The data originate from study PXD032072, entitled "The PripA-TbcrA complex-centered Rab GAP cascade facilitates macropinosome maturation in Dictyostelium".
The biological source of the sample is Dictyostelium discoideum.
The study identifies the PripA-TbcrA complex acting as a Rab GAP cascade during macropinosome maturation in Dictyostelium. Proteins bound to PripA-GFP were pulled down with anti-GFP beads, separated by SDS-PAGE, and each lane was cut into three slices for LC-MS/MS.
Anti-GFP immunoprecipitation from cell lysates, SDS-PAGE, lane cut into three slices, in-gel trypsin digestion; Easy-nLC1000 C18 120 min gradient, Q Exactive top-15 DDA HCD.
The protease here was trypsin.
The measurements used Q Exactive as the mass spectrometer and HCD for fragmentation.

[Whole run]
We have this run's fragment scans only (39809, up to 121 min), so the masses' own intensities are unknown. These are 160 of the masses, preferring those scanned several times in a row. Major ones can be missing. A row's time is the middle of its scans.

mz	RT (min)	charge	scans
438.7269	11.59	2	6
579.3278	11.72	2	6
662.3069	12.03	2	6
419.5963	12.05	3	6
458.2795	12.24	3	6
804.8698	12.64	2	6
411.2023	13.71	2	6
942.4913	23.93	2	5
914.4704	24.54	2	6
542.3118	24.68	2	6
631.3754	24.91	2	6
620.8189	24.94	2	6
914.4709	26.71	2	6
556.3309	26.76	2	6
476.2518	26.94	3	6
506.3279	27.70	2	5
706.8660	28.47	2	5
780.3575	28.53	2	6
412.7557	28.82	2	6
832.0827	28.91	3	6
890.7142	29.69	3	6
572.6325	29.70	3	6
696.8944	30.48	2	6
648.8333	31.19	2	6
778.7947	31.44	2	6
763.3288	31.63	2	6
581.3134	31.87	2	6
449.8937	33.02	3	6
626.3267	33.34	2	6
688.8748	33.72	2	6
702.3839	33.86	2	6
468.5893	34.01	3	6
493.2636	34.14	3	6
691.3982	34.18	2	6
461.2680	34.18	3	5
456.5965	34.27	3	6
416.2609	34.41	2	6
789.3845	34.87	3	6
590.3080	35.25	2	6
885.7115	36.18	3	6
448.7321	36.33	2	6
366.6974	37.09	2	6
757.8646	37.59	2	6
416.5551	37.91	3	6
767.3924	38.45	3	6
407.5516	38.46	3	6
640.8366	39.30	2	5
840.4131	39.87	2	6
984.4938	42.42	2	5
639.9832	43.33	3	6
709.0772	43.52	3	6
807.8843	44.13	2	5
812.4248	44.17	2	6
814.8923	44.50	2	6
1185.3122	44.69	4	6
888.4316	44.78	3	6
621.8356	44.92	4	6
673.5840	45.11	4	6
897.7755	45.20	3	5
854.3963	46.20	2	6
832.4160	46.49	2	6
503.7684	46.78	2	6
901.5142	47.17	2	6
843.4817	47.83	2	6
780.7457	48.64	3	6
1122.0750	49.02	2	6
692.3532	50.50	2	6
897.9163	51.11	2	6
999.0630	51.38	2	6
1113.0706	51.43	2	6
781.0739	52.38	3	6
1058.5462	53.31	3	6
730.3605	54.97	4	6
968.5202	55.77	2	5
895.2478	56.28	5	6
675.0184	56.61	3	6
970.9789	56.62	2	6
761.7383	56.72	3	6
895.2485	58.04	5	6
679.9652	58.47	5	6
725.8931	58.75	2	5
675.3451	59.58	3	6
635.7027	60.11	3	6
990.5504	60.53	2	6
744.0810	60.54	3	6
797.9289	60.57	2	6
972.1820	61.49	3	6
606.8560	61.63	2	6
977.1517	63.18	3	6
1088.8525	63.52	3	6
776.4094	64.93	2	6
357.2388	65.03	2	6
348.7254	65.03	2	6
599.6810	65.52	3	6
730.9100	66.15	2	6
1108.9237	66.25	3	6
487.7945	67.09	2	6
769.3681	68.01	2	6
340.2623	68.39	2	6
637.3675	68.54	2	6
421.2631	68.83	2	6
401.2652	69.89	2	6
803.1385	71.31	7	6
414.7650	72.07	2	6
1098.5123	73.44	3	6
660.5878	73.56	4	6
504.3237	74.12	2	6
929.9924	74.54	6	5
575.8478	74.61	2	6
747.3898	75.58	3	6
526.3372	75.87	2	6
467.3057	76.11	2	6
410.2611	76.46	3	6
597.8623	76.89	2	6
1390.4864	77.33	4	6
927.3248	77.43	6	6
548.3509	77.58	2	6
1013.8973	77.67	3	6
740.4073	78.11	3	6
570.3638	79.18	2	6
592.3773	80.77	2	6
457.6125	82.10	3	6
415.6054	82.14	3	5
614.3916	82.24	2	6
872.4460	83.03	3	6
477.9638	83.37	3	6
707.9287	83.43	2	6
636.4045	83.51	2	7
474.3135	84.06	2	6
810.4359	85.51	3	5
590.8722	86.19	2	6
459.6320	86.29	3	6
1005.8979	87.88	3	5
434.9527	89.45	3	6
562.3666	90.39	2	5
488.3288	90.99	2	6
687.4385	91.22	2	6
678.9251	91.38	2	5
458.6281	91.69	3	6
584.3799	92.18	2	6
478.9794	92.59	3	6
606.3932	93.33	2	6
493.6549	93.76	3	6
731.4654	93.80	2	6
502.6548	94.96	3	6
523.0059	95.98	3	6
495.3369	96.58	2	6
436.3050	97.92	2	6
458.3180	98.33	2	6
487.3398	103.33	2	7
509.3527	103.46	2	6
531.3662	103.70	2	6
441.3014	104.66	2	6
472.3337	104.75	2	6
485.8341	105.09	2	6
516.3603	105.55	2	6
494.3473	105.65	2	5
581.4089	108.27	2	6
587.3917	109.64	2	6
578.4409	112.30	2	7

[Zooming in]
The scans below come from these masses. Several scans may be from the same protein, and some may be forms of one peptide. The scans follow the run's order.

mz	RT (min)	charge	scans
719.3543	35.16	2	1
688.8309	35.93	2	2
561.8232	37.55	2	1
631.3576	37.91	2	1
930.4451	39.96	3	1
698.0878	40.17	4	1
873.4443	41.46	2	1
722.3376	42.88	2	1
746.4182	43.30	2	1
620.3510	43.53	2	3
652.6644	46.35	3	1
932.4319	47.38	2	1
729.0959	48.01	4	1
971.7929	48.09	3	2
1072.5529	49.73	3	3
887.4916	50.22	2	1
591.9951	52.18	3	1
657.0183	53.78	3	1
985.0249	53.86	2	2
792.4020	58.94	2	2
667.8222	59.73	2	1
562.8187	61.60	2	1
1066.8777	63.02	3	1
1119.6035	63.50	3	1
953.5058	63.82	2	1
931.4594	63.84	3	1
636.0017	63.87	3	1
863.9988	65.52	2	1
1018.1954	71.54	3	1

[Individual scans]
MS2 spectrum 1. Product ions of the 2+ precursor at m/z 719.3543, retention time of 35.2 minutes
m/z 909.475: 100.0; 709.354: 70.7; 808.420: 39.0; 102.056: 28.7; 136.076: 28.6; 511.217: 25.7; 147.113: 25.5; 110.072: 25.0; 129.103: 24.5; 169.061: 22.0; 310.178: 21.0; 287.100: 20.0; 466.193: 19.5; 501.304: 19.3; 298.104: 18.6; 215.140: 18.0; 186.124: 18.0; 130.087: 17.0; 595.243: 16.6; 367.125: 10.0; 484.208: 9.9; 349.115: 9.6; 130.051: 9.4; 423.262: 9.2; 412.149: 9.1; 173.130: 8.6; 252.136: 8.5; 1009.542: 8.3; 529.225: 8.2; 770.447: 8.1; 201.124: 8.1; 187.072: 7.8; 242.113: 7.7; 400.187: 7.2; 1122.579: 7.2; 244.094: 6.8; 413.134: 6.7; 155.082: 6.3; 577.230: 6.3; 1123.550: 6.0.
Peak annotations: 102.056 -> a1, 129.103 -> y1-H2O, 130.087 -> y1-NH3, 136.076 -> imm Y, 147.113 -> y1, 169.061 -> b2-H2O, 173.130 -> internal-VT-CO, 187.072 -> b2, 201.124 -> internal-VT, 244.094 -> internal-EN, 287.100 -> internal-GND, 298.104 -> b3-H2O, 310.178 -> y2, 400.187 -> internal-GENV, 412.149 -> b4-H2O, 413.134 -> b4-NH3, 423.262 -> y3, 511.217 -> b5-H2O, 529.225 -> b5, 709.354 -> y6, 808.420 -> y7, 909.475 -> y8, 1122.579 -> y10
Best hit: EGENVTVGNDLYK (confidence 99%)
Protein: Dihydrolipoyllysine-residue succinyltransferase component of 2-oxoglutarate dehydrogenase complex, mitochondrial (odhB, Q869Y7)

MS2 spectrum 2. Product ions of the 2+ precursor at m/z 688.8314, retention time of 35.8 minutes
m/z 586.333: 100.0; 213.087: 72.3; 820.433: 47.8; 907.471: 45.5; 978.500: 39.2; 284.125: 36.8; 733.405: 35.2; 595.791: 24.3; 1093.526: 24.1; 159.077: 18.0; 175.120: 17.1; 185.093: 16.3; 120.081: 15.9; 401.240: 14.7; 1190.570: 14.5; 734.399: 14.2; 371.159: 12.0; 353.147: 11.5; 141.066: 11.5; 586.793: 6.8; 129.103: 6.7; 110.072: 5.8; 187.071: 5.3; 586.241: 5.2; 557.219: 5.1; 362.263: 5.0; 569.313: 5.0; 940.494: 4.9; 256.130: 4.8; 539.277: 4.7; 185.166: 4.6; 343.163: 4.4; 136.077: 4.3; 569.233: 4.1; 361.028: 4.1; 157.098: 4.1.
Peak annotations: 120.081 -> imm F, 157.098 -> internal-PS-CO, 159.077 -> a2, 175.120 -> y1, 185.093 -> internal-PS, 187.071 -> b2, 213.087 -> internal-PD, 256.130 -> a3, 284.125 -> b3, 371.159 -> internal-PDAS, 557.219 -> b6, 569.313 -> y6-NH3, 586.333 -> y6, 586.793 -> y12-H2O^2, 595.791 -> y12^2, 733.405 -> y7, 820.433 -> y8, 907.471 -> y9, 978.500 -> y10, 1093.526 -> y11, 1190.570 -> y12
Best hit: GEPDASSFPSGGIR (confidence 99%)
Protein: Type-3 glutamine synthetase (glnA3, Q54WR9)

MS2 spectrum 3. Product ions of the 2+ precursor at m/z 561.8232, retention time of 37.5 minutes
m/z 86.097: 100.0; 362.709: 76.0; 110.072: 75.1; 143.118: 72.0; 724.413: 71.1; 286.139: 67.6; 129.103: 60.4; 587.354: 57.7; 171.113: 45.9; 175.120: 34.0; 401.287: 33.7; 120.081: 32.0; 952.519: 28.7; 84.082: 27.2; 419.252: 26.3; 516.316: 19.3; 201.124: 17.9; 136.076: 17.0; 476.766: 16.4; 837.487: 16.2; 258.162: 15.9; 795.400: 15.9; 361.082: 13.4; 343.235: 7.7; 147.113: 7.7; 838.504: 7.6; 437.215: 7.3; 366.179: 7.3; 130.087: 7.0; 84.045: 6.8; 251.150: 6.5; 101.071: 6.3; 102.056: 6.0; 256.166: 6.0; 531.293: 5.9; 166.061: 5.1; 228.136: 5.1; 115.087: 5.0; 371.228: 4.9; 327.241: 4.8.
Peak annotations: 86.097 -> imm L/I, 110.072 -> imm H, 143.118 -> a2, 171.113 -> b2, 175.120 -> y1, 251.150 -> internal-IH, 286.139 -> b3, 362.709 -> y6^2, 366.179 -> internal-DIH, 401.287 -> y3, 419.252 -> y7^2, 437.215 -> internal-DIHA, 476.766 -> y8^2, 516.316 -> y4, 587.354 -> y5, 724.413 -> y6, 837.487 -> y7, 952.519 -> y8
Best hit: AVDIHADLLR (confidence 99%)
Protein: Type-3 glutamine synthetase (glnA3, Q54WR9)

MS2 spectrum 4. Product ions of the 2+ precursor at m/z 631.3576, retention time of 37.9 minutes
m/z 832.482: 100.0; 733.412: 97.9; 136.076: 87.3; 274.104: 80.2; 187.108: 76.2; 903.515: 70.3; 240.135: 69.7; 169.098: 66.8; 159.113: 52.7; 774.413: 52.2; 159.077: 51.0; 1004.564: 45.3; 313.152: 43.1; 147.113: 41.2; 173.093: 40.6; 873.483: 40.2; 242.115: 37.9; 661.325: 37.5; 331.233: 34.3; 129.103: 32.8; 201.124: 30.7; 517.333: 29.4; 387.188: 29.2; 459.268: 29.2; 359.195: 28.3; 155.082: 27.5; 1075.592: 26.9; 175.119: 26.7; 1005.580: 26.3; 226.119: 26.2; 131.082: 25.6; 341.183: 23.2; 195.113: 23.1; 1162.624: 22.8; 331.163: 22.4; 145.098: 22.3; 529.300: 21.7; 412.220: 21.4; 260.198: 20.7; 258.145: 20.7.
Peak annotations: 129.103 -> y1-H2O, 131.082 -> internal-SA-CO, 145.098 -> internal-AT-CO, 147.113 -> y1, 155.082 -> internal-AT-H2O, 159.077 -> internal-SA, 159.113 -> a2, 169.098 -> b2-H2O, 173.093 -> internal-AT, 187.108 -> b2, 201.124 -> internal-VT, 240.135 -> b3-H2O, 258.145 -> b3, 260.198 -> y2, 331.163 -> internal-SATA, 331.233 -> y3, 341.183 -> b4-H2O, 359.195 -> b4, 387.188 -> internal-AVTD, 412.220 -> b5-H2O, 517.333 -> y5, 529.300 -> b6, 733.412 -> y7, 832.482 -> y8, 903.515 -> y9, 1004.564 -> y10, 1075.592 -> y11, 1162.624 -> y12
Best hit: VSATAVTDSVALK (confidence 99%)
Protein: LIM domain-containing protein E (limE, O60952)

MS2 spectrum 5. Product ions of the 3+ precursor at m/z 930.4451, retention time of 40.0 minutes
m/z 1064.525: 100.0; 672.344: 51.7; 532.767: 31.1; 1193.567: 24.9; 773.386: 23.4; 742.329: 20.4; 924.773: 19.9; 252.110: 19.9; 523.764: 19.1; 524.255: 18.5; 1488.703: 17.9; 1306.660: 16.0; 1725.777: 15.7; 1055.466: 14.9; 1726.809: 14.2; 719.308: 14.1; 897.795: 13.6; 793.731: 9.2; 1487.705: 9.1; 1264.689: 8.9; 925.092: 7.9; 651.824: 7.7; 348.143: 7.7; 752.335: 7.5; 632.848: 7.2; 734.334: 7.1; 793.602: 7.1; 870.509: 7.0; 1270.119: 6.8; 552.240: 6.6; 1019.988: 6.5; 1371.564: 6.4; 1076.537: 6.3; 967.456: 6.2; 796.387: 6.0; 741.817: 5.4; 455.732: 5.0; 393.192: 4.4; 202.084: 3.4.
Peak annotations: 202.084 -> internal-SN, 252.110 -> b2, 348.143 -> b3-H2O, 393.192 -> internal-PGHT, 455.732 -> y8^2, 523.764 -> y10-H2O^2, 524.255 -> y10-NH3^2, 532.767 -> y10^2, 552.240 -> b4, 672.344 -> y6, 734.334 -> b6-H2O, 742.329 -> b14^2, 752.335 -> b6, 773.386 -> y7, 924.773 -> p-NH3^3, 967.456 -> y9, 1055.466 -> b9, 1064.525 -> y10, 1193.567 -> y11, 1306.660 -> y12, 1725.777 -> b16
Best hit: HNNWSLSTDGGSNLLEPGHTPSQNAR (confidence 90%)
Protein: Type-3 glutamine synthetase (glnA3, Q54WR9)

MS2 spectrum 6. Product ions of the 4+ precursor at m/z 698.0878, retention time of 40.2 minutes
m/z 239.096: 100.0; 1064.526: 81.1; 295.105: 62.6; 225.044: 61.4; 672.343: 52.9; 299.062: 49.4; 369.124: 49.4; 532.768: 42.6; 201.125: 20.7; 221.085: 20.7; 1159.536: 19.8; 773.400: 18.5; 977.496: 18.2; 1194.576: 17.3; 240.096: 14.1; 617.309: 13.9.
The same neutral mass as scan 5, at another charge and at about the same time. The peaks in common include scan 5's y6, y7, y10 and y10^2.
Peak annotations: 532.768 -> y10^2, 617.309 -> y18^3, 672.343 -> y6, 773.400 -> y7, 1064.526 -> y10
Best hit: HNNWSLSTDGGSNLLEPGHTPSQNAR (confidence 60%); else something unlisted (confidence 40%)
Protein: Type-3 glutamine synthetase (glnA3, Q54WR9), if the peptide is right

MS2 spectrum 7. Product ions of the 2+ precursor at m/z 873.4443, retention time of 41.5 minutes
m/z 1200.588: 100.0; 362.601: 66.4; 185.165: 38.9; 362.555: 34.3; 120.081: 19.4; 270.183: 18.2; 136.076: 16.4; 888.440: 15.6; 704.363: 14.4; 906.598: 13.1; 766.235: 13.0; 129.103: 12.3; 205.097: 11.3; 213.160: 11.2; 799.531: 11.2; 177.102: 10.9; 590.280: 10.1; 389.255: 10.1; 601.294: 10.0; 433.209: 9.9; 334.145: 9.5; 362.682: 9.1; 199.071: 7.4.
Peak annotations: 120.081 -> imm F, 129.103 -> y1-H2O, 177.102 -> internal-GF-CO, 185.165 -> a2, 205.097 -> internal-GF, 213.160 -> b2, 270.183 -> b3, 590.280 -> y5, 888.440 -> y8, 1200.588 -> y11
Best hit: VIGFEPSQGQIENAEK (confidence 90%)
Protein: Putative methyltransferase DDB_G0268948 (DDB_G0268948, Q55EX9)

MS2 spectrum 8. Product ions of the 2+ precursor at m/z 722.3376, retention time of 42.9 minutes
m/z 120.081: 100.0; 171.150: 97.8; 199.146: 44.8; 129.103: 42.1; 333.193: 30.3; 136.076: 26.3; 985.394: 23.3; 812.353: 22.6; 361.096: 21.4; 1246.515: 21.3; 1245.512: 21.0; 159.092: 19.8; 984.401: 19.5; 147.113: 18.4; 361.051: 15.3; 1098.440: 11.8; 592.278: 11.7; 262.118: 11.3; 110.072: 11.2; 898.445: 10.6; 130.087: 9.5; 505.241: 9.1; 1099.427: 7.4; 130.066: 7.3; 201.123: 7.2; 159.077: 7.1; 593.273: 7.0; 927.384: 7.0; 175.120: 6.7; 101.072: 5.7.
Peak annotations: 120.081 -> imm F, 129.103 -> y1-H2O, 130.087 -> y1-NH3, 136.076 -> imm Y, 147.113 -> y1, 159.092 -> imm W, 171.150 -> a2, 199.146 -> b2, 262.118 -> internal-FN, 333.193 -> y2, 505.241 -> y4, 592.278 -> y5, 812.353 -> y7, 927.384 -> y8, 984.401 -> y9, 1098.440 -> y10, 1245.512 -> y11, 1246.515 -> y11 iso1
Best hit: VVFNGDGYSGDWK (confidence 99%)
Protein: Type-3 glutamine synthetase (glnA3, Q54WR9)

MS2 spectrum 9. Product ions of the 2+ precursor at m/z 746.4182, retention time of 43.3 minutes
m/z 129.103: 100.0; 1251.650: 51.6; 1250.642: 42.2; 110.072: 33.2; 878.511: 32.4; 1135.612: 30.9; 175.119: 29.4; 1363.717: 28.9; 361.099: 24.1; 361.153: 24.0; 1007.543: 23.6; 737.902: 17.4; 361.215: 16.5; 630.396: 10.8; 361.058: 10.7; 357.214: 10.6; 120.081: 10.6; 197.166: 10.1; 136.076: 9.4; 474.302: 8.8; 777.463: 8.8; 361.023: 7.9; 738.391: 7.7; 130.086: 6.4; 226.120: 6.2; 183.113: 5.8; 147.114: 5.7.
Peak annotations: 120.081 -> imm F, 175.119 -> y1, 357.214 -> b3, 361.215 -> y3, 474.302 -> y4, 630.396 -> y6, 737.902 -> p-NH3^2, 777.463 -> y7, 878.511 -> y8, 1007.543 -> y9, 1135.612 -> y10, 1250.642 -> y11, 1251.650 -> y11 iso1, 1363.717 -> y12
Best hit: KIDQETFGVLSVR (confidence 99%)
Protein: Uncharacterized protein (DDB_G0281279, Q54U48)

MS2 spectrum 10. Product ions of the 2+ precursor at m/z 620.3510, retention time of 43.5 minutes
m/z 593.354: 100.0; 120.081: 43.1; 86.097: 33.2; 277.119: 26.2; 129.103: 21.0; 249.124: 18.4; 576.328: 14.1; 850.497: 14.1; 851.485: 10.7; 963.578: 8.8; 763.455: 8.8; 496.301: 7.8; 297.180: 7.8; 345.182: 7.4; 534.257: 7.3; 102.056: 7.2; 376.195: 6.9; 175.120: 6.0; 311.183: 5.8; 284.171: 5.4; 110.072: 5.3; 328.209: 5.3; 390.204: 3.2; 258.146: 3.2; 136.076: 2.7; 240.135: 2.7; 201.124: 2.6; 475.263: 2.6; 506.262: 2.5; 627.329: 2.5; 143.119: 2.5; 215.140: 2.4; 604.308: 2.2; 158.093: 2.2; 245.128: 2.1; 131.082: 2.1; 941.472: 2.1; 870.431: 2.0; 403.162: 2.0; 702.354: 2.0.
Peak annotations: none made
Best hit: none found

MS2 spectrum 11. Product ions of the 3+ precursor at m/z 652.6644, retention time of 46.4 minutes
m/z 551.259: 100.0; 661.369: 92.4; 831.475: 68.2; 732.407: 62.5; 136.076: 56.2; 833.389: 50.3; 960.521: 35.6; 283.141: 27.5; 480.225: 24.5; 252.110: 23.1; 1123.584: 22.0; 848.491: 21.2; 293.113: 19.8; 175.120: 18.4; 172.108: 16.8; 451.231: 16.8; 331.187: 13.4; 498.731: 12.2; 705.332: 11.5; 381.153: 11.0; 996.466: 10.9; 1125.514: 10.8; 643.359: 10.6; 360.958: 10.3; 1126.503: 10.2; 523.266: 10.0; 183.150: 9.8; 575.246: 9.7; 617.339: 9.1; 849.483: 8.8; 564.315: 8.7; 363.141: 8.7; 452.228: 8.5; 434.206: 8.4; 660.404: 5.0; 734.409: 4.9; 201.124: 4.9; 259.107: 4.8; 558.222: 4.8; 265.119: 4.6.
Peak annotations: 136.076 -> imm Y, 175.120 -> y1, 252.110 -> b2, 265.119 -> internal-YE-CO, 283.141 -> internal-PGQ, 293.113 -> internal-YE, 331.187 -> y5^2, 363.141 -> b3-H2O, 381.153 -> b3, 434.206 -> y3-NH3, 451.231 -> y3, 452.228 -> a4, 480.225 -> b4, 498.731 -> b9^2, 523.266 -> a5, 551.259 -> b5, 564.315 -> y4, 575.246 -> internal-PGQYE, 643.359 -> y5-H2O, 661.369 -> y5, 705.332 -> b7, 732.407 -> y6, 831.475 -> y7, 833.389 -> b8, 960.521 -> y8, 996.466 -> b9, 1123.584 -> y9
Best hit: HNEVAPGQYEVAPIFER (confidence 99%)
Protein: Type-3 glutamine synthetase (glnA3, Q54WR9)

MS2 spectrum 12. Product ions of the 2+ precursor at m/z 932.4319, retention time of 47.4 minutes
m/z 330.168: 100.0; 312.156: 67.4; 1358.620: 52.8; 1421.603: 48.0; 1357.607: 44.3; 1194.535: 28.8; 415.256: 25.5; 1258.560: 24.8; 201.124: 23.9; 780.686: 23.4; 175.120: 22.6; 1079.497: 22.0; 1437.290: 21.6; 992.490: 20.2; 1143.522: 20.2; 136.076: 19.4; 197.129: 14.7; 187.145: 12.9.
Peak annotations: 136.076 -> imm Y, 175.120 -> y1, 187.145 -> a2, 197.129 -> b2-H2O, 312.156 -> b3-H2O, 330.168 -> b3, 992.490 -> y9-CH4SO, 1143.522 -> y10, 1258.560 -> y11, 1357.607 -> b12, 1358.620 -> b12 iso1, 1421.603 -> y12
Best hit: LTDIYDSDTYGLNAM[Oxidation]R (confidence 90%)
Protein: Type-3 glutamine synthetase (glnA3, Q54WR9)

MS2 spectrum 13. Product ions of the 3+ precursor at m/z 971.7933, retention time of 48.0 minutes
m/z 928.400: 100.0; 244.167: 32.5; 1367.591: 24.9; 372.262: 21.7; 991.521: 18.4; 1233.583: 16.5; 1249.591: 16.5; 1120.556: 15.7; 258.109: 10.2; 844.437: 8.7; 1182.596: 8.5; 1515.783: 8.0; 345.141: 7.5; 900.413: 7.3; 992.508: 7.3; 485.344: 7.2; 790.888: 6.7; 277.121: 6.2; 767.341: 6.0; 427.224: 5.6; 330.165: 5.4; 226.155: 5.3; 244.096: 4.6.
Peak annotations: 226.155 -> y2-H2O, 244.167 -> y2, 258.109 -> b3-H2O, 277.121 -> internal-EF, 330.165 -> internal-TLD, 345.141 -> b4-H2O, 372.262 -> y3, 485.344 -> y4, 767.341 -> b15-H2O^2, 844.437 -> y7, 991.521 -> y8, 1120.556 -> y9, 1249.591 -> y10, 1367.591 -> b13
Best hit: STSSSTLDSKEDEPSIEEFEDDIKPK (confidence 90%)
Protein: Small heat shock protein hspG6 (hspG6, Q8MMN1)

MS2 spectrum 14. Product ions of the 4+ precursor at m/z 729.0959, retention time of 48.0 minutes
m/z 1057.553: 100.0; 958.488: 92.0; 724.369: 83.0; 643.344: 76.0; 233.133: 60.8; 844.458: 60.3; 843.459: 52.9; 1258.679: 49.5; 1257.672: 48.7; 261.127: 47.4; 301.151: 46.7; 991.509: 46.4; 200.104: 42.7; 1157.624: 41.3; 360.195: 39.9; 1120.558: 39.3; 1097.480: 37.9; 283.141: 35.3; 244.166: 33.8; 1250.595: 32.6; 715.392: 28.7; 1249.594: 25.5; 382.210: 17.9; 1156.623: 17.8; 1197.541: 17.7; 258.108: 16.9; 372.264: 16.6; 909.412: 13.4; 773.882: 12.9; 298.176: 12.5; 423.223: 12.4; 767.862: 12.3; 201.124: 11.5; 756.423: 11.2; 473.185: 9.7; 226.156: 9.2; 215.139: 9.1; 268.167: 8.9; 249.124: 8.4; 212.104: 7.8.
The same neutral mass as scan 13, in a different charge state and at about the same time. Recurring here: that scan's y2, y3, y8, y9 and y10.
Peak annotations: 226.156 -> y2-H2O, 244.166 -> y2, 258.108 -> b3-H2O, 298.176 -> internal-PSI, 372.264 -> y3, 473.185 -> internal-EDDI, 715.392 -> y6, 773.882 -> y13^2, 844.458 -> y7, 991.509 -> y8, 1120.558 -> y9, 1249.594 -> y10, 1250.595 -> y10 iso1
Best hit: STSSSTLDSKEDEPSIEEFEDDIKPK (confidence 90%)
Protein: Small heat shock protein hspG6 (hspG6, Q8MMN1)
Probable co-eluting peptide: AQTVVDSLPEELR (2+, m/z 728.89): 200.104 -> b2, 301.151 -> b3, 643.344 -> y5, 756.423 -> y6, 843.459 -> y7, 958.488 -> y8, 1057.553 -> y9, 1156.623 -> y10, 1257.672 -> y11

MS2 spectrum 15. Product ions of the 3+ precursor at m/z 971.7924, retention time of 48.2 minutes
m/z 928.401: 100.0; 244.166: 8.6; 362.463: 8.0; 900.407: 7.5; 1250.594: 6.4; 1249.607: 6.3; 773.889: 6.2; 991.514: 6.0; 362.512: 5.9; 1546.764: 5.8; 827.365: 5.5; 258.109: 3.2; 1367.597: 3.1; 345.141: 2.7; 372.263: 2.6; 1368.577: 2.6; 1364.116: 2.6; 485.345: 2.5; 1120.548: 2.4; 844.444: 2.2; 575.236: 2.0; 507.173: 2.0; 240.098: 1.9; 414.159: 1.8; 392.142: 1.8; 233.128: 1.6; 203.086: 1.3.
Same neutral mass as scan 14, at another charge and at about the same time. The peaks in common include that scan's y2, y3, y7, y8, y9, y10 and y13^2.
Peak annotations: 244.166 -> y2, 258.109 -> b3-H2O, 345.141 -> b4-H2O, 372.263 -> y3, 485.345 -> y4, 507.173 -> internal-FEDD, 773.889 -> y13^2, 844.444 -> y7, 991.514 -> y8, 1120.548 -> y9, 1249.607 -> y10, 1367.597 -> b13, 1546.764 -> y13
Best hit: STSSSTLDSKEDEPSIEEFEDDIKPK (confidence 90%)
Protein: Small heat shock protein hspG6 (hspG6, Q8MMN1)

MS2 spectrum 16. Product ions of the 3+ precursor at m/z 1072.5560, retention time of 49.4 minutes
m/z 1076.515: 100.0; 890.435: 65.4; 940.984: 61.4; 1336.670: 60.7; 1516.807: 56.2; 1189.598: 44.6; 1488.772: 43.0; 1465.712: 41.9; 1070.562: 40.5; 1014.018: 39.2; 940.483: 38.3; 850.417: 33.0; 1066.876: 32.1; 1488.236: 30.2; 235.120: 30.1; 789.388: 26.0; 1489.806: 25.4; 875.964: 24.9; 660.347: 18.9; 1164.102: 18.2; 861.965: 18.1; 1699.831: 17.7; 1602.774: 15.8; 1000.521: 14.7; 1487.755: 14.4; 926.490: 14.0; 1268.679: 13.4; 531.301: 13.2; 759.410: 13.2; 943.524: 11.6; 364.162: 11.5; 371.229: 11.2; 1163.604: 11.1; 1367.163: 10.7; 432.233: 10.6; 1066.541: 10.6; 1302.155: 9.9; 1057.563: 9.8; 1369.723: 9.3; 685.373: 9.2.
Peak annotations: none made
Best hit: not identified

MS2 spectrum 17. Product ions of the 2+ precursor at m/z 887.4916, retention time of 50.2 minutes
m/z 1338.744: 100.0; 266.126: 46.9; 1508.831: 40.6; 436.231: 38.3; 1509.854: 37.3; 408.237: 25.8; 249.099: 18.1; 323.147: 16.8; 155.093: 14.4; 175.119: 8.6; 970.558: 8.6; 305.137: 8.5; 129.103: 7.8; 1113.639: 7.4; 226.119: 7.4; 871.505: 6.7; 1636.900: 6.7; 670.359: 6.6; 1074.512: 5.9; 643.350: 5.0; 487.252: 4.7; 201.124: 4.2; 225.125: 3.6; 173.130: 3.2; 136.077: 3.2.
Peak annotations: 175.119 -> y1, 226.119 -> internal-PQ, 249.099 -> b2-NH3, 266.126 -> b2, 305.137 -> b3-H2O, 323.147 -> b3, 408.237 -> a4, 436.231 -> b4, 871.505 -> y7, 970.558 -> y8, 1113.639 -> y9, 1338.744 -> y11, 1508.831 -> y13, 1636.900 -> y14
Best hit: HQGLPQE[Methyl]VLNENLLR (confidence 85%); else something unlisted (confidence 15%)
Protein: Alpha-S1-casein (CSN1S1, P02662, Bos taurus), a common contaminant

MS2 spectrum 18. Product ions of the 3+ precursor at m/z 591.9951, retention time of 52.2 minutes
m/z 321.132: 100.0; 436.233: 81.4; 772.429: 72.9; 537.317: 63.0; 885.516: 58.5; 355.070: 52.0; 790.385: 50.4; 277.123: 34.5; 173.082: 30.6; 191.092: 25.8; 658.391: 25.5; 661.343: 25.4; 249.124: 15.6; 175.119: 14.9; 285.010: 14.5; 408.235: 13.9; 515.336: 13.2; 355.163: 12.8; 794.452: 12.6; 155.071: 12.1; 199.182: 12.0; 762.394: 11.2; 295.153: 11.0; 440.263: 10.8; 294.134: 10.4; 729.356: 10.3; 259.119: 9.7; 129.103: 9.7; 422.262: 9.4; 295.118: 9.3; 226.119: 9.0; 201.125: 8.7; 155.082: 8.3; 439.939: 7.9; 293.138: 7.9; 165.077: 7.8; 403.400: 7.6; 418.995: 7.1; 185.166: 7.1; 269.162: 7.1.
Peak annotations: 175.119 -> y1, 295.153 -> a3, 355.163 -> internal-PQE, 408.235 -> a4, 436.233 -> b4, 515.336 -> y4, 658.391 -> y5, 661.343 -> b6, 762.394 -> a7, 772.429 -> y6, 790.385 -> b7, 885.516 -> y7
Best hit: HQGLPQEVLNE[Methyl]NLLR (confidence 90%)
Protein: Alpha-S1-casein (CSN1S1, P02662, Bos taurus), a common contaminant

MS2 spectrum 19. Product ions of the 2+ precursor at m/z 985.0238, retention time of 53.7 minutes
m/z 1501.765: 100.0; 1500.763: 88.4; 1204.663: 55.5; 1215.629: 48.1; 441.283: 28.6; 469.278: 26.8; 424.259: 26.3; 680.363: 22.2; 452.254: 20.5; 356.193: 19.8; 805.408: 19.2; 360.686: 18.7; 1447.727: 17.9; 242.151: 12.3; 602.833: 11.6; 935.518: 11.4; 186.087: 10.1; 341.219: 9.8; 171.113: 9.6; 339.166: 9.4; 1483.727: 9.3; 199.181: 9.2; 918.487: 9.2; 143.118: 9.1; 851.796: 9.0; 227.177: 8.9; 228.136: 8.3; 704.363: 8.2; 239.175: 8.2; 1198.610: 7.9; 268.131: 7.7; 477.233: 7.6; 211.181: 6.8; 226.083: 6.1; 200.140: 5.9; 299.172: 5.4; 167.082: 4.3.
Peak annotations: 143.118 -> a2, 171.113 -> b2, 186.087 -> internal-AN, 200.140 -> internal-NL-CO, 228.136 -> internal-NL, 242.151 -> b3, 299.172 -> internal-LAN, 339.166 -> b4-NH3, 356.193 -> b4, 441.283 -> a5, 452.254 -> b5-NH3, 469.278 -> b5, 477.233 -> y4, 704.363 -> y6, 805.408 -> y7, 918.487 -> y8, 1198.610 -> y11-NH3, 1215.629 -> y11, 1483.727 -> y14-NH3, 1500.763 -> y14, 1501.765 -> y14 iso1
Best hit: GLANLPSTPEALTNINSEK (confidence 99%)
Protein: Type-3 glutamine synthetase (glnA3, Q54WR9)

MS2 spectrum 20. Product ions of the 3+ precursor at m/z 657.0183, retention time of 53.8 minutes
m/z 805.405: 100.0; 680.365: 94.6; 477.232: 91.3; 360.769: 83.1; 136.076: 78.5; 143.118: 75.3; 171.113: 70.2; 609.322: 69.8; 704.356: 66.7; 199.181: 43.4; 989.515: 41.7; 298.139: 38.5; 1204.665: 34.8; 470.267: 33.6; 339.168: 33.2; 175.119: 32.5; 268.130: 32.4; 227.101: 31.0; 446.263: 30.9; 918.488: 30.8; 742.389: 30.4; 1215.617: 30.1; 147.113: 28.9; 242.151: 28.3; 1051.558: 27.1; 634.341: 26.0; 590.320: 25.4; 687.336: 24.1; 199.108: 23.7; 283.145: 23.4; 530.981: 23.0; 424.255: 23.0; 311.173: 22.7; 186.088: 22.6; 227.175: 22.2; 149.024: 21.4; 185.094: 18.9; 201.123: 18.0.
The same neutral mass as scan 19, in a different charge state and at about the same time. The peaks in common include scan 19's b2, b3, y4, y6, y7, y8 and y11.
Peak annotations: 143.118 -> a2, 147.113 -> y1, 171.113 -> b2, 185.094 -> internal-PS, 186.088 -> internal-AN, 199.108 -> internal-TP, 227.101 -> internal-PE, 242.151 -> b3, 298.139 -> internal-PEA, 339.168 -> b4-NH3, 477.232 -> y4, 590.320 -> y5, 687.336 -> y6-NH3, 704.356 -> y6, 805.405 -> y7, 918.488 -> y8, 989.515 -> y9, 1051.558 -> b11, 1215.617 -> y11
Best hit: GLANLPSTPEALTNINSEK (confidence 99%)
Protein: Type-3 glutamine synthetase (glnA3, Q54WR9)

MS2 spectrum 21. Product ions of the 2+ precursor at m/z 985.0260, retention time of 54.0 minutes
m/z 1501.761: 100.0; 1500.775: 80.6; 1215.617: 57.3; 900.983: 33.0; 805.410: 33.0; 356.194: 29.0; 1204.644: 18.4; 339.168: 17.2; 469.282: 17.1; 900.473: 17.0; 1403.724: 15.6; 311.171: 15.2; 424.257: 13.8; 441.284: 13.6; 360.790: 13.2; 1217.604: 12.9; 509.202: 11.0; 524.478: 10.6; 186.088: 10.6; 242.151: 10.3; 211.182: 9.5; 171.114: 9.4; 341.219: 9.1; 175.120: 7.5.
The same neutral mass as scan 20, in a different charge state and at about the same time. The peaks in common include scan 20's b2, b3, y7 and y11.
Peak annotations: 171.114 -> b2, 186.088 -> internal-AN, 242.151 -> b3, 339.168 -> b4-NH3, 356.194 -> b4, 441.284 -> a5, 469.282 -> b5, 805.410 -> y7, 900.473 -> y8-H2O, 1215.617 -> y11, 1403.724 -> y13, 1500.775 -> y14
Best hit: GLANLPSTPEALTNINSEK (confidence 90%)
Protein: Type-3 glutamine synthetase (glnA3, Q54WR9)

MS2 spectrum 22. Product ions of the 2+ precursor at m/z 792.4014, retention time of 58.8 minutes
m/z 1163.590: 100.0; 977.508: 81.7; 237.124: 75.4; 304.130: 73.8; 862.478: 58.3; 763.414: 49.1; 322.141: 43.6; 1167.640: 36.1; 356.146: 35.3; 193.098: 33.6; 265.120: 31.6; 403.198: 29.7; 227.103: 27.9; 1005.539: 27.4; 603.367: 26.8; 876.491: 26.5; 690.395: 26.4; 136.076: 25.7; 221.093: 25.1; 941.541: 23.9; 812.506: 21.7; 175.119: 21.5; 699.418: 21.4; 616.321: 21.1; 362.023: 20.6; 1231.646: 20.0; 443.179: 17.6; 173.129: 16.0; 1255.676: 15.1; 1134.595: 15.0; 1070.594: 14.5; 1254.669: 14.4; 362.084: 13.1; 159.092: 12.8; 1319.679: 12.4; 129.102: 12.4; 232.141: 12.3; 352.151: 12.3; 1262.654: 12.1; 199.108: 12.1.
Peak annotations: 136.076 -> imm Y, 159.092 -> imm W, 175.119 -> y1, 193.098 -> a2, 221.093 -> b2, 304.130 -> b3-H2O, 322.141 -> b3, 403.198 -> b4-H2O, 603.367 -> y5, 690.395 -> y6, 862.478 -> y8, 977.508 -> y9, 1163.590 -> y10, 1262.654 -> y11
Best hit: GYTVWDATSPAFIR (confidence 99%)
Protein: Type-3 glutamine synthetase (glnA3, Q54WR9)
Probable co-eluting peptide: TYSPEEISAM[Oxidation]ILGR (2+, m/z 791.90): 232.141 -> y2, 265.120 -> b2, 352.151 -> b3, 763.414 -> y7, 1005.539 -> y9, 1231.646 -> y11

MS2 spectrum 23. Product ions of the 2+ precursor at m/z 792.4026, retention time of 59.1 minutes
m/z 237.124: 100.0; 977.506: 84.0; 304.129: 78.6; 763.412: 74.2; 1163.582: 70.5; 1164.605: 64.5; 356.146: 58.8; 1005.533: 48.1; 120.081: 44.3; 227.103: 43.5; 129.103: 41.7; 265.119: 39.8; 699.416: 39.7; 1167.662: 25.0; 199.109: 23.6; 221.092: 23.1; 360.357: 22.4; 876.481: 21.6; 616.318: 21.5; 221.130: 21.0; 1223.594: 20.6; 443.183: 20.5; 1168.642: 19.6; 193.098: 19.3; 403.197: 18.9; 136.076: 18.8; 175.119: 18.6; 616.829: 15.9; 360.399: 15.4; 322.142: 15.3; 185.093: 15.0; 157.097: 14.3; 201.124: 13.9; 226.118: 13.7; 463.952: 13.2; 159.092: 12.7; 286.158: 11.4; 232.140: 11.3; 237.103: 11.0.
The same precursor as scan 22 and at about the same time. Recurring here: that scan's b2, b3, y1, y9 and y10.
Peak annotations: 120.081 -> imm F, 136.076 -> imm Y, 159.092 -> imm W, 175.119 -> y1, 193.098 -> a2, 221.092 -> b2, 304.129 -> b3-H2O, 322.142 -> b3, 403.197 -> b4-H2O, 977.506 -> y9, 1163.582 -> y10
Best hit: GYTVWDATSPAFIR (confidence 90%)
Protein: Type-3 glutamine synthetase (glnA3, Q54WR9)

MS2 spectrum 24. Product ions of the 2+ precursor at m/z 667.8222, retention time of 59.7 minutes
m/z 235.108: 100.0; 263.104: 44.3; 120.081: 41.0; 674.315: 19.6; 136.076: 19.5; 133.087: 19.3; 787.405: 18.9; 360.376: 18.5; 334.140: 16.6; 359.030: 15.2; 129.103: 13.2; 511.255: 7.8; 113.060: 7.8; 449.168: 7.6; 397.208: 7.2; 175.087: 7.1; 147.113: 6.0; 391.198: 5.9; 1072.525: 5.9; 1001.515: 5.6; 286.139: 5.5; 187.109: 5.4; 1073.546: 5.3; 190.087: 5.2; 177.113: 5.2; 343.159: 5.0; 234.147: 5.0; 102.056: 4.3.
Peak annotations: 120.081 -> imm F, 129.103 -> y1-H2O, 136.076 -> imm Y, 147.113 -> y1, 234.147 -> y2, 235.108 -> a2, 263.104 -> b2, 286.139 -> internal-ADV, 334.140 -> b3, 391.198 -> internal-LYN, 397.208 -> y3, 449.168 -> b4, 511.255 -> y4, 674.315 -> y5, 787.405 -> y6, 1072.525 -> y9
Best hit: DFADVLYNYSK (confidence 99%)
Protein: AB hydrolase-1 domain-containing protein (DDB_G0283799, Q54QK2)

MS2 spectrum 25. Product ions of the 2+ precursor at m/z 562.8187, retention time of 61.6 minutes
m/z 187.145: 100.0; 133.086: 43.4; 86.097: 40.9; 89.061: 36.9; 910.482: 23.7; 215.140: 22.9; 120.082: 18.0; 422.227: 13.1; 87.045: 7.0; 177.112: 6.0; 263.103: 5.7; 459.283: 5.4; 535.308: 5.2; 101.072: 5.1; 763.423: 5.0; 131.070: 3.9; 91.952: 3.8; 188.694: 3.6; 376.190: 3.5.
Peak annotations: 86.097 -> imm L/I, 120.082 -> imm F, 187.145 -> a2, 215.140 -> b2, 263.103 -> internal-FD, 376.190 -> internal-LFD, 422.227 -> y4, 535.308 -> y5, 763.423 -> y7, 910.482 -> y8
Best hit: TLFDLLSSTK (confidence 90%)
Protein: Small ribosomal subunit protein mS29 (DDB_G0281699, Q54TK2)

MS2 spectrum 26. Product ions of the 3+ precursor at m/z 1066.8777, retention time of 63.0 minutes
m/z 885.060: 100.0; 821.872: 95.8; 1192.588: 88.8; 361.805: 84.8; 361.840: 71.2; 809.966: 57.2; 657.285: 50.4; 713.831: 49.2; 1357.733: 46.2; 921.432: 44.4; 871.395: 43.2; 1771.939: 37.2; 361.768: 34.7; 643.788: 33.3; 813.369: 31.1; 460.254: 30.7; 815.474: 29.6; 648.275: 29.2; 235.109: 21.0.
Peak annotations: 235.109 -> b2, 460.254 -> y4, 648.275 -> b11-H2O^2, 657.285 -> b11^2, 713.831 -> b12^2, 815.474 -> y7, 821.872 -> b14^2, 871.395 -> b15^2, 1357.733 -> y12, 1771.939 -> y16
Best hit: SFSQPNHQYSHLSEVVESVNLLIEANQK as its M+1 isotope (confidence 90%)
Protein: Type-3 glutamine synthetase (glnA3, Q54WR9)

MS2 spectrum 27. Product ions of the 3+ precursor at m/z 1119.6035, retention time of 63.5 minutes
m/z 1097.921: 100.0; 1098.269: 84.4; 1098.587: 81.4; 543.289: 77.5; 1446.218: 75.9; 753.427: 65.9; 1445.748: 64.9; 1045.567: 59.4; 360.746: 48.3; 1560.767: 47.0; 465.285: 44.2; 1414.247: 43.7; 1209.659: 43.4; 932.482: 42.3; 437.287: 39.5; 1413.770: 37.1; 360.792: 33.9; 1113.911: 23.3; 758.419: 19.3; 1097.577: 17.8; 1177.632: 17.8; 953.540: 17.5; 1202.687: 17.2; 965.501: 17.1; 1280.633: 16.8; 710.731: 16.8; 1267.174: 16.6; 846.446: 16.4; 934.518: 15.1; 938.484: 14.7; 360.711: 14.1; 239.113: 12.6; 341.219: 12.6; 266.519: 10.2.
Peak annotations: none made
Best hit: no peptide assigned

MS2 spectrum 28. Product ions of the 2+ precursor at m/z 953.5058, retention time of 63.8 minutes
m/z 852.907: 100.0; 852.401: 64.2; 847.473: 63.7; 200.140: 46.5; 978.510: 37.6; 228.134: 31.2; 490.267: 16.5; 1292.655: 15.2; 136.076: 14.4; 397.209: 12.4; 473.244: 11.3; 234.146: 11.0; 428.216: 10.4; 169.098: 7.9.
Peak annotations: 200.140 -> a2, 228.134 -> b2, 428.216 -> b4, 473.244 -> y4-NH3, 490.267 -> y4, 847.473 -> y7, 978.510 -> y8, 1292.655 -> y11
Best hit: NIAESVNSIMPFIQSQK (confidence 90%)
Protein: Type-3 glutamine synthetase (glnA3, Q54WR9)

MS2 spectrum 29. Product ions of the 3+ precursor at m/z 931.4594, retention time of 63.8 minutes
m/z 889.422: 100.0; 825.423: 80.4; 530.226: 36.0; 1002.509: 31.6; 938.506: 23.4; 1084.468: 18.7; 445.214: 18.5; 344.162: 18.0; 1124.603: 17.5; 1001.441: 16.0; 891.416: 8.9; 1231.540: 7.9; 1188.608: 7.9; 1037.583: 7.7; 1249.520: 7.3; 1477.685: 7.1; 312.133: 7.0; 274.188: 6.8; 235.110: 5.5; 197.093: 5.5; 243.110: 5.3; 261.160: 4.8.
Peak annotations: 235.110 -> a2, 243.110 -> internal-NQ, 261.160 -> internal-FL, 274.188 -> y2, 445.214 -> y7^2, 825.423 -> y7-CH4SO, 889.422 -> y7, 938.506 -> y8-CH4SO, 1001.441 -> b9, 1002.509 -> y8, 1037.583 -> y9-CH4SO, 1084.468 -> b10-H2O, 1124.603 -> y10-CH4SO, 1188.608 -> y10, 1231.540 -> b11-H2O
Best hit: DFNSEHSLATFLNQSVIPQM[Oxidation]NEVR (confidence 60%); else something unlisted (confidence 40%)
Protein: Type-3 glutamine synthetase (glnA3, Q54WR9), if the peptide is right

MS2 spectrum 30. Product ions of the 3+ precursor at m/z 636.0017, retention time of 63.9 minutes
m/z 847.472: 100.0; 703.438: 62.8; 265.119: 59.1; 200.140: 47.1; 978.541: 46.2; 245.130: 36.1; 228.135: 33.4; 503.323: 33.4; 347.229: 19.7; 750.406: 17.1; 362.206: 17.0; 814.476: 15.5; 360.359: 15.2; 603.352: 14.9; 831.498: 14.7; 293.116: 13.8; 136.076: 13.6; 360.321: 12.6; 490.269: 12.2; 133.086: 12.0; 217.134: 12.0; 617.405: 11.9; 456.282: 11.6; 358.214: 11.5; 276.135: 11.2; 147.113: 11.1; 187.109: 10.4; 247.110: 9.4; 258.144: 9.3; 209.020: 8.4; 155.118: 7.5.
The same neutral mass as scan 28, at another charge and at about the same time. Recurring here: that scan's b2, y4 and y7.
Peak annotations: 147.113 -> y1, 200.140 -> a2, 228.135 -> b2, 258.144 -> y2-NH3, 358.214 -> internal-PFI, 362.206 -> y3, 490.269 -> y4, 603.352 -> y5, 750.406 -> y6, 847.472 -> y7
Best hit: NIAESVNSIMPFIQSQK (confidence 90%)
Protein: Type-3 glutamine synthetase (glnA3, Q54WR9)
Probable co-eluting peptide: EYFQSLGVSIK (2+, m/z 635.84): 293.116 -> b2, 347.229 -> y3, 503.323 -> y5, 703.438 -> y7, 831.498 -> y8

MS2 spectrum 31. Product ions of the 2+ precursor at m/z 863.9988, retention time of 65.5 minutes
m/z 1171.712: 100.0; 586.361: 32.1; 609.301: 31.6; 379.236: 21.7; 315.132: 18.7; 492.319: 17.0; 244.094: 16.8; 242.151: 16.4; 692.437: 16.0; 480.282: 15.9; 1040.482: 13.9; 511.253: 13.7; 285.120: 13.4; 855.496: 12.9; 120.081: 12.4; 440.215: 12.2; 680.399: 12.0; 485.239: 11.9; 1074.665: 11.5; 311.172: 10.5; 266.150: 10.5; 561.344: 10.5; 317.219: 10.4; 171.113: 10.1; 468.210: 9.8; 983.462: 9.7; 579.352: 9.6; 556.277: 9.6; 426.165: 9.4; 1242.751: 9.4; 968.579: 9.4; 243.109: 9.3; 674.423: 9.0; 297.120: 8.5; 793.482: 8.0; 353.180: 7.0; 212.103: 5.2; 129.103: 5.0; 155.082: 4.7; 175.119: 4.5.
Peak annotations: 129.103 -> y1-H2O, 171.113 -> b2, 242.151 -> b3, 243.109 -> internal-GAN, 244.094 -> internal-NE, 266.150 -> internal-APP, 297.120 -> internal-ANE-H2O, 315.132 -> internal-ANE, 317.219 -> y3, 379.236 -> internal-PPAI, 468.210 -> b5-NH3, 480.282 -> y4, 485.239 -> b5, 492.319 -> internal-PPAII, 556.277 -> b6, 579.352 -> internal-PPAIIS, 586.361 -> y11^2, 680.399 -> y6, 793.482 -> y7, 1074.665 -> y10, 1171.712 -> y11, 1242.751 -> y12
Best hit: LGANEAPPAIISIYLGK (confidence 99%)
Protein: Type-3 glutamine synthetase (glnA3, Q54WR9)

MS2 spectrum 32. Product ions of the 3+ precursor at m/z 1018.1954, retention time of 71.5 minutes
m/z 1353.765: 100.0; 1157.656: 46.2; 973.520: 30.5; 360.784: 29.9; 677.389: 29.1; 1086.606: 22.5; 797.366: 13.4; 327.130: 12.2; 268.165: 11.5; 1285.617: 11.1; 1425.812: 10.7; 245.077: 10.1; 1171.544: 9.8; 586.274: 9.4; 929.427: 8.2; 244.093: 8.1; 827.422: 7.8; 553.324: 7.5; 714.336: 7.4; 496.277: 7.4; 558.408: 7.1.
Peak annotations: 244.093 -> internal-NE, 245.077 -> internal-ED, 268.165 -> internal-APV, 496.277 -> internal-PVALD, 586.274 -> b5, 677.389 -> y13^2, 797.366 -> b7-NH3, 929.427 -> b8, 973.520 -> y9, 1086.606 -> y10, 1157.656 -> y11, 1171.544 -> b10, 1353.765 -> y13
Best hit: VNKEDVEDELLNETAPVALDEGDIALLK (confidence 90%)
Protein: 26S proteasome regulatory subunit 7 (psmC2, Q86JA1)

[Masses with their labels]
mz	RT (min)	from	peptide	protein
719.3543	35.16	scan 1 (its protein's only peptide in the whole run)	EGENVTVGNDLYK	odhB (rests on one peptide)
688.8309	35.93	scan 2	GEPDASSFPSGGIR	glnA3
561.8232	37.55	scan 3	AVDIHADLLR	glnA3
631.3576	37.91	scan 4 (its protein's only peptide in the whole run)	VSATAVTDSVALK	limE (rests on one peptide)
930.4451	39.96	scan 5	HNNWSLSTDGGSNLLEPGHTPSQNAR	glnA3
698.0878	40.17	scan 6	HNNWSLSTDGGSNLLEPGHTPSQNAR (uncertain)	glnA3, if the peptide is right
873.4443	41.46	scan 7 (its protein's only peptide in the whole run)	VIGFEPSQGQIENAEK	DDB_G0268948 (rests on one peptide)
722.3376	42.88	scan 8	VVFNGDGYSGDWK	glnA3
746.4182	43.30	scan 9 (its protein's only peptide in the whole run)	KIDQETFGVLSVR	Uncharacterized protein (Q54U48) (rests on one peptide)
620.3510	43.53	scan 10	unknown	-
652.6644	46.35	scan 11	HNEVAPGQYEVAPIFER	glnA3
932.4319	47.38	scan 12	LTDIYDSDTYGLNAM[Oxidation]R	glnA3
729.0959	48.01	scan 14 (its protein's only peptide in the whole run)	STSSSTLDSKEDEPSIEEFEDDIKPK	hspG6 (rests on one peptide)
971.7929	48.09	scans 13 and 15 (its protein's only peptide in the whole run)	STSSSTLDSKEDEPSIEEFEDDIKPK	hspG6 (rests on one peptide)
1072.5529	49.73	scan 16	unknown	-
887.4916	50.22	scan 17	HQGLPQE[Methyl]VLNENLLR	CSN1S1 of Bos taurus, a contaminant
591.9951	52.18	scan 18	HQGLPQEVLNE[Methyl]NLLR	CSN1S1 of Bos taurus, a contaminant
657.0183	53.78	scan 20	GLANLPSTPEALTNINSEK	glnA3
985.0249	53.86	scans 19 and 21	GLANLPSTPEALTNINSEK	glnA3
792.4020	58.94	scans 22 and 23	GYTVWDATSPAFIR	glnA3
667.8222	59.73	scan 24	DFADVLYNYSK	AB hydrolase-1 domain-containing protein (Q54QK2)
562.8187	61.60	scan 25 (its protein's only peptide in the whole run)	TLFDLLSSTK	Small ribosomal subunit protein mS29 (Q54TK2) (rests on one peptide)
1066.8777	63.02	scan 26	SFSQPNHQYSHLSEVVESVNLLIEANQK as its M+1 isotope	glnA3
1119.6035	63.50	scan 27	unknown	-
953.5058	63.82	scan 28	NIAESVNSIMPFIQSQK	glnA3
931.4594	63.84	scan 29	DFNSEHSLATFLNQSVIPQM[Oxidation]NEVR (uncertain)	glnA3, if the peptide is right
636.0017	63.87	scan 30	NIAESVNSIMPFIQSQK	glnA3
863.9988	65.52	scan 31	LGANEAPPAIISIYLGK	glnA3
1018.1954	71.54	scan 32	VNKEDVEDELLNETAPVALDEGDIALLK	psmC2

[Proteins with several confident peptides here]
- Scans 2, 3, 5, 8, 11, 12, 19, 20, 21, 22, 23, 26, 28, 30 and 31: 11 peptides of Type-3 glutamine synthetase (glnA3, Q54WR9). These scans cover residues 31-46, 131-144, 151-164, 294-310, 352-377, 388-397, 409-425, 538-550, 557-575 and 631-675 of its 735 residues. Scans 6 and 29 may belong here too.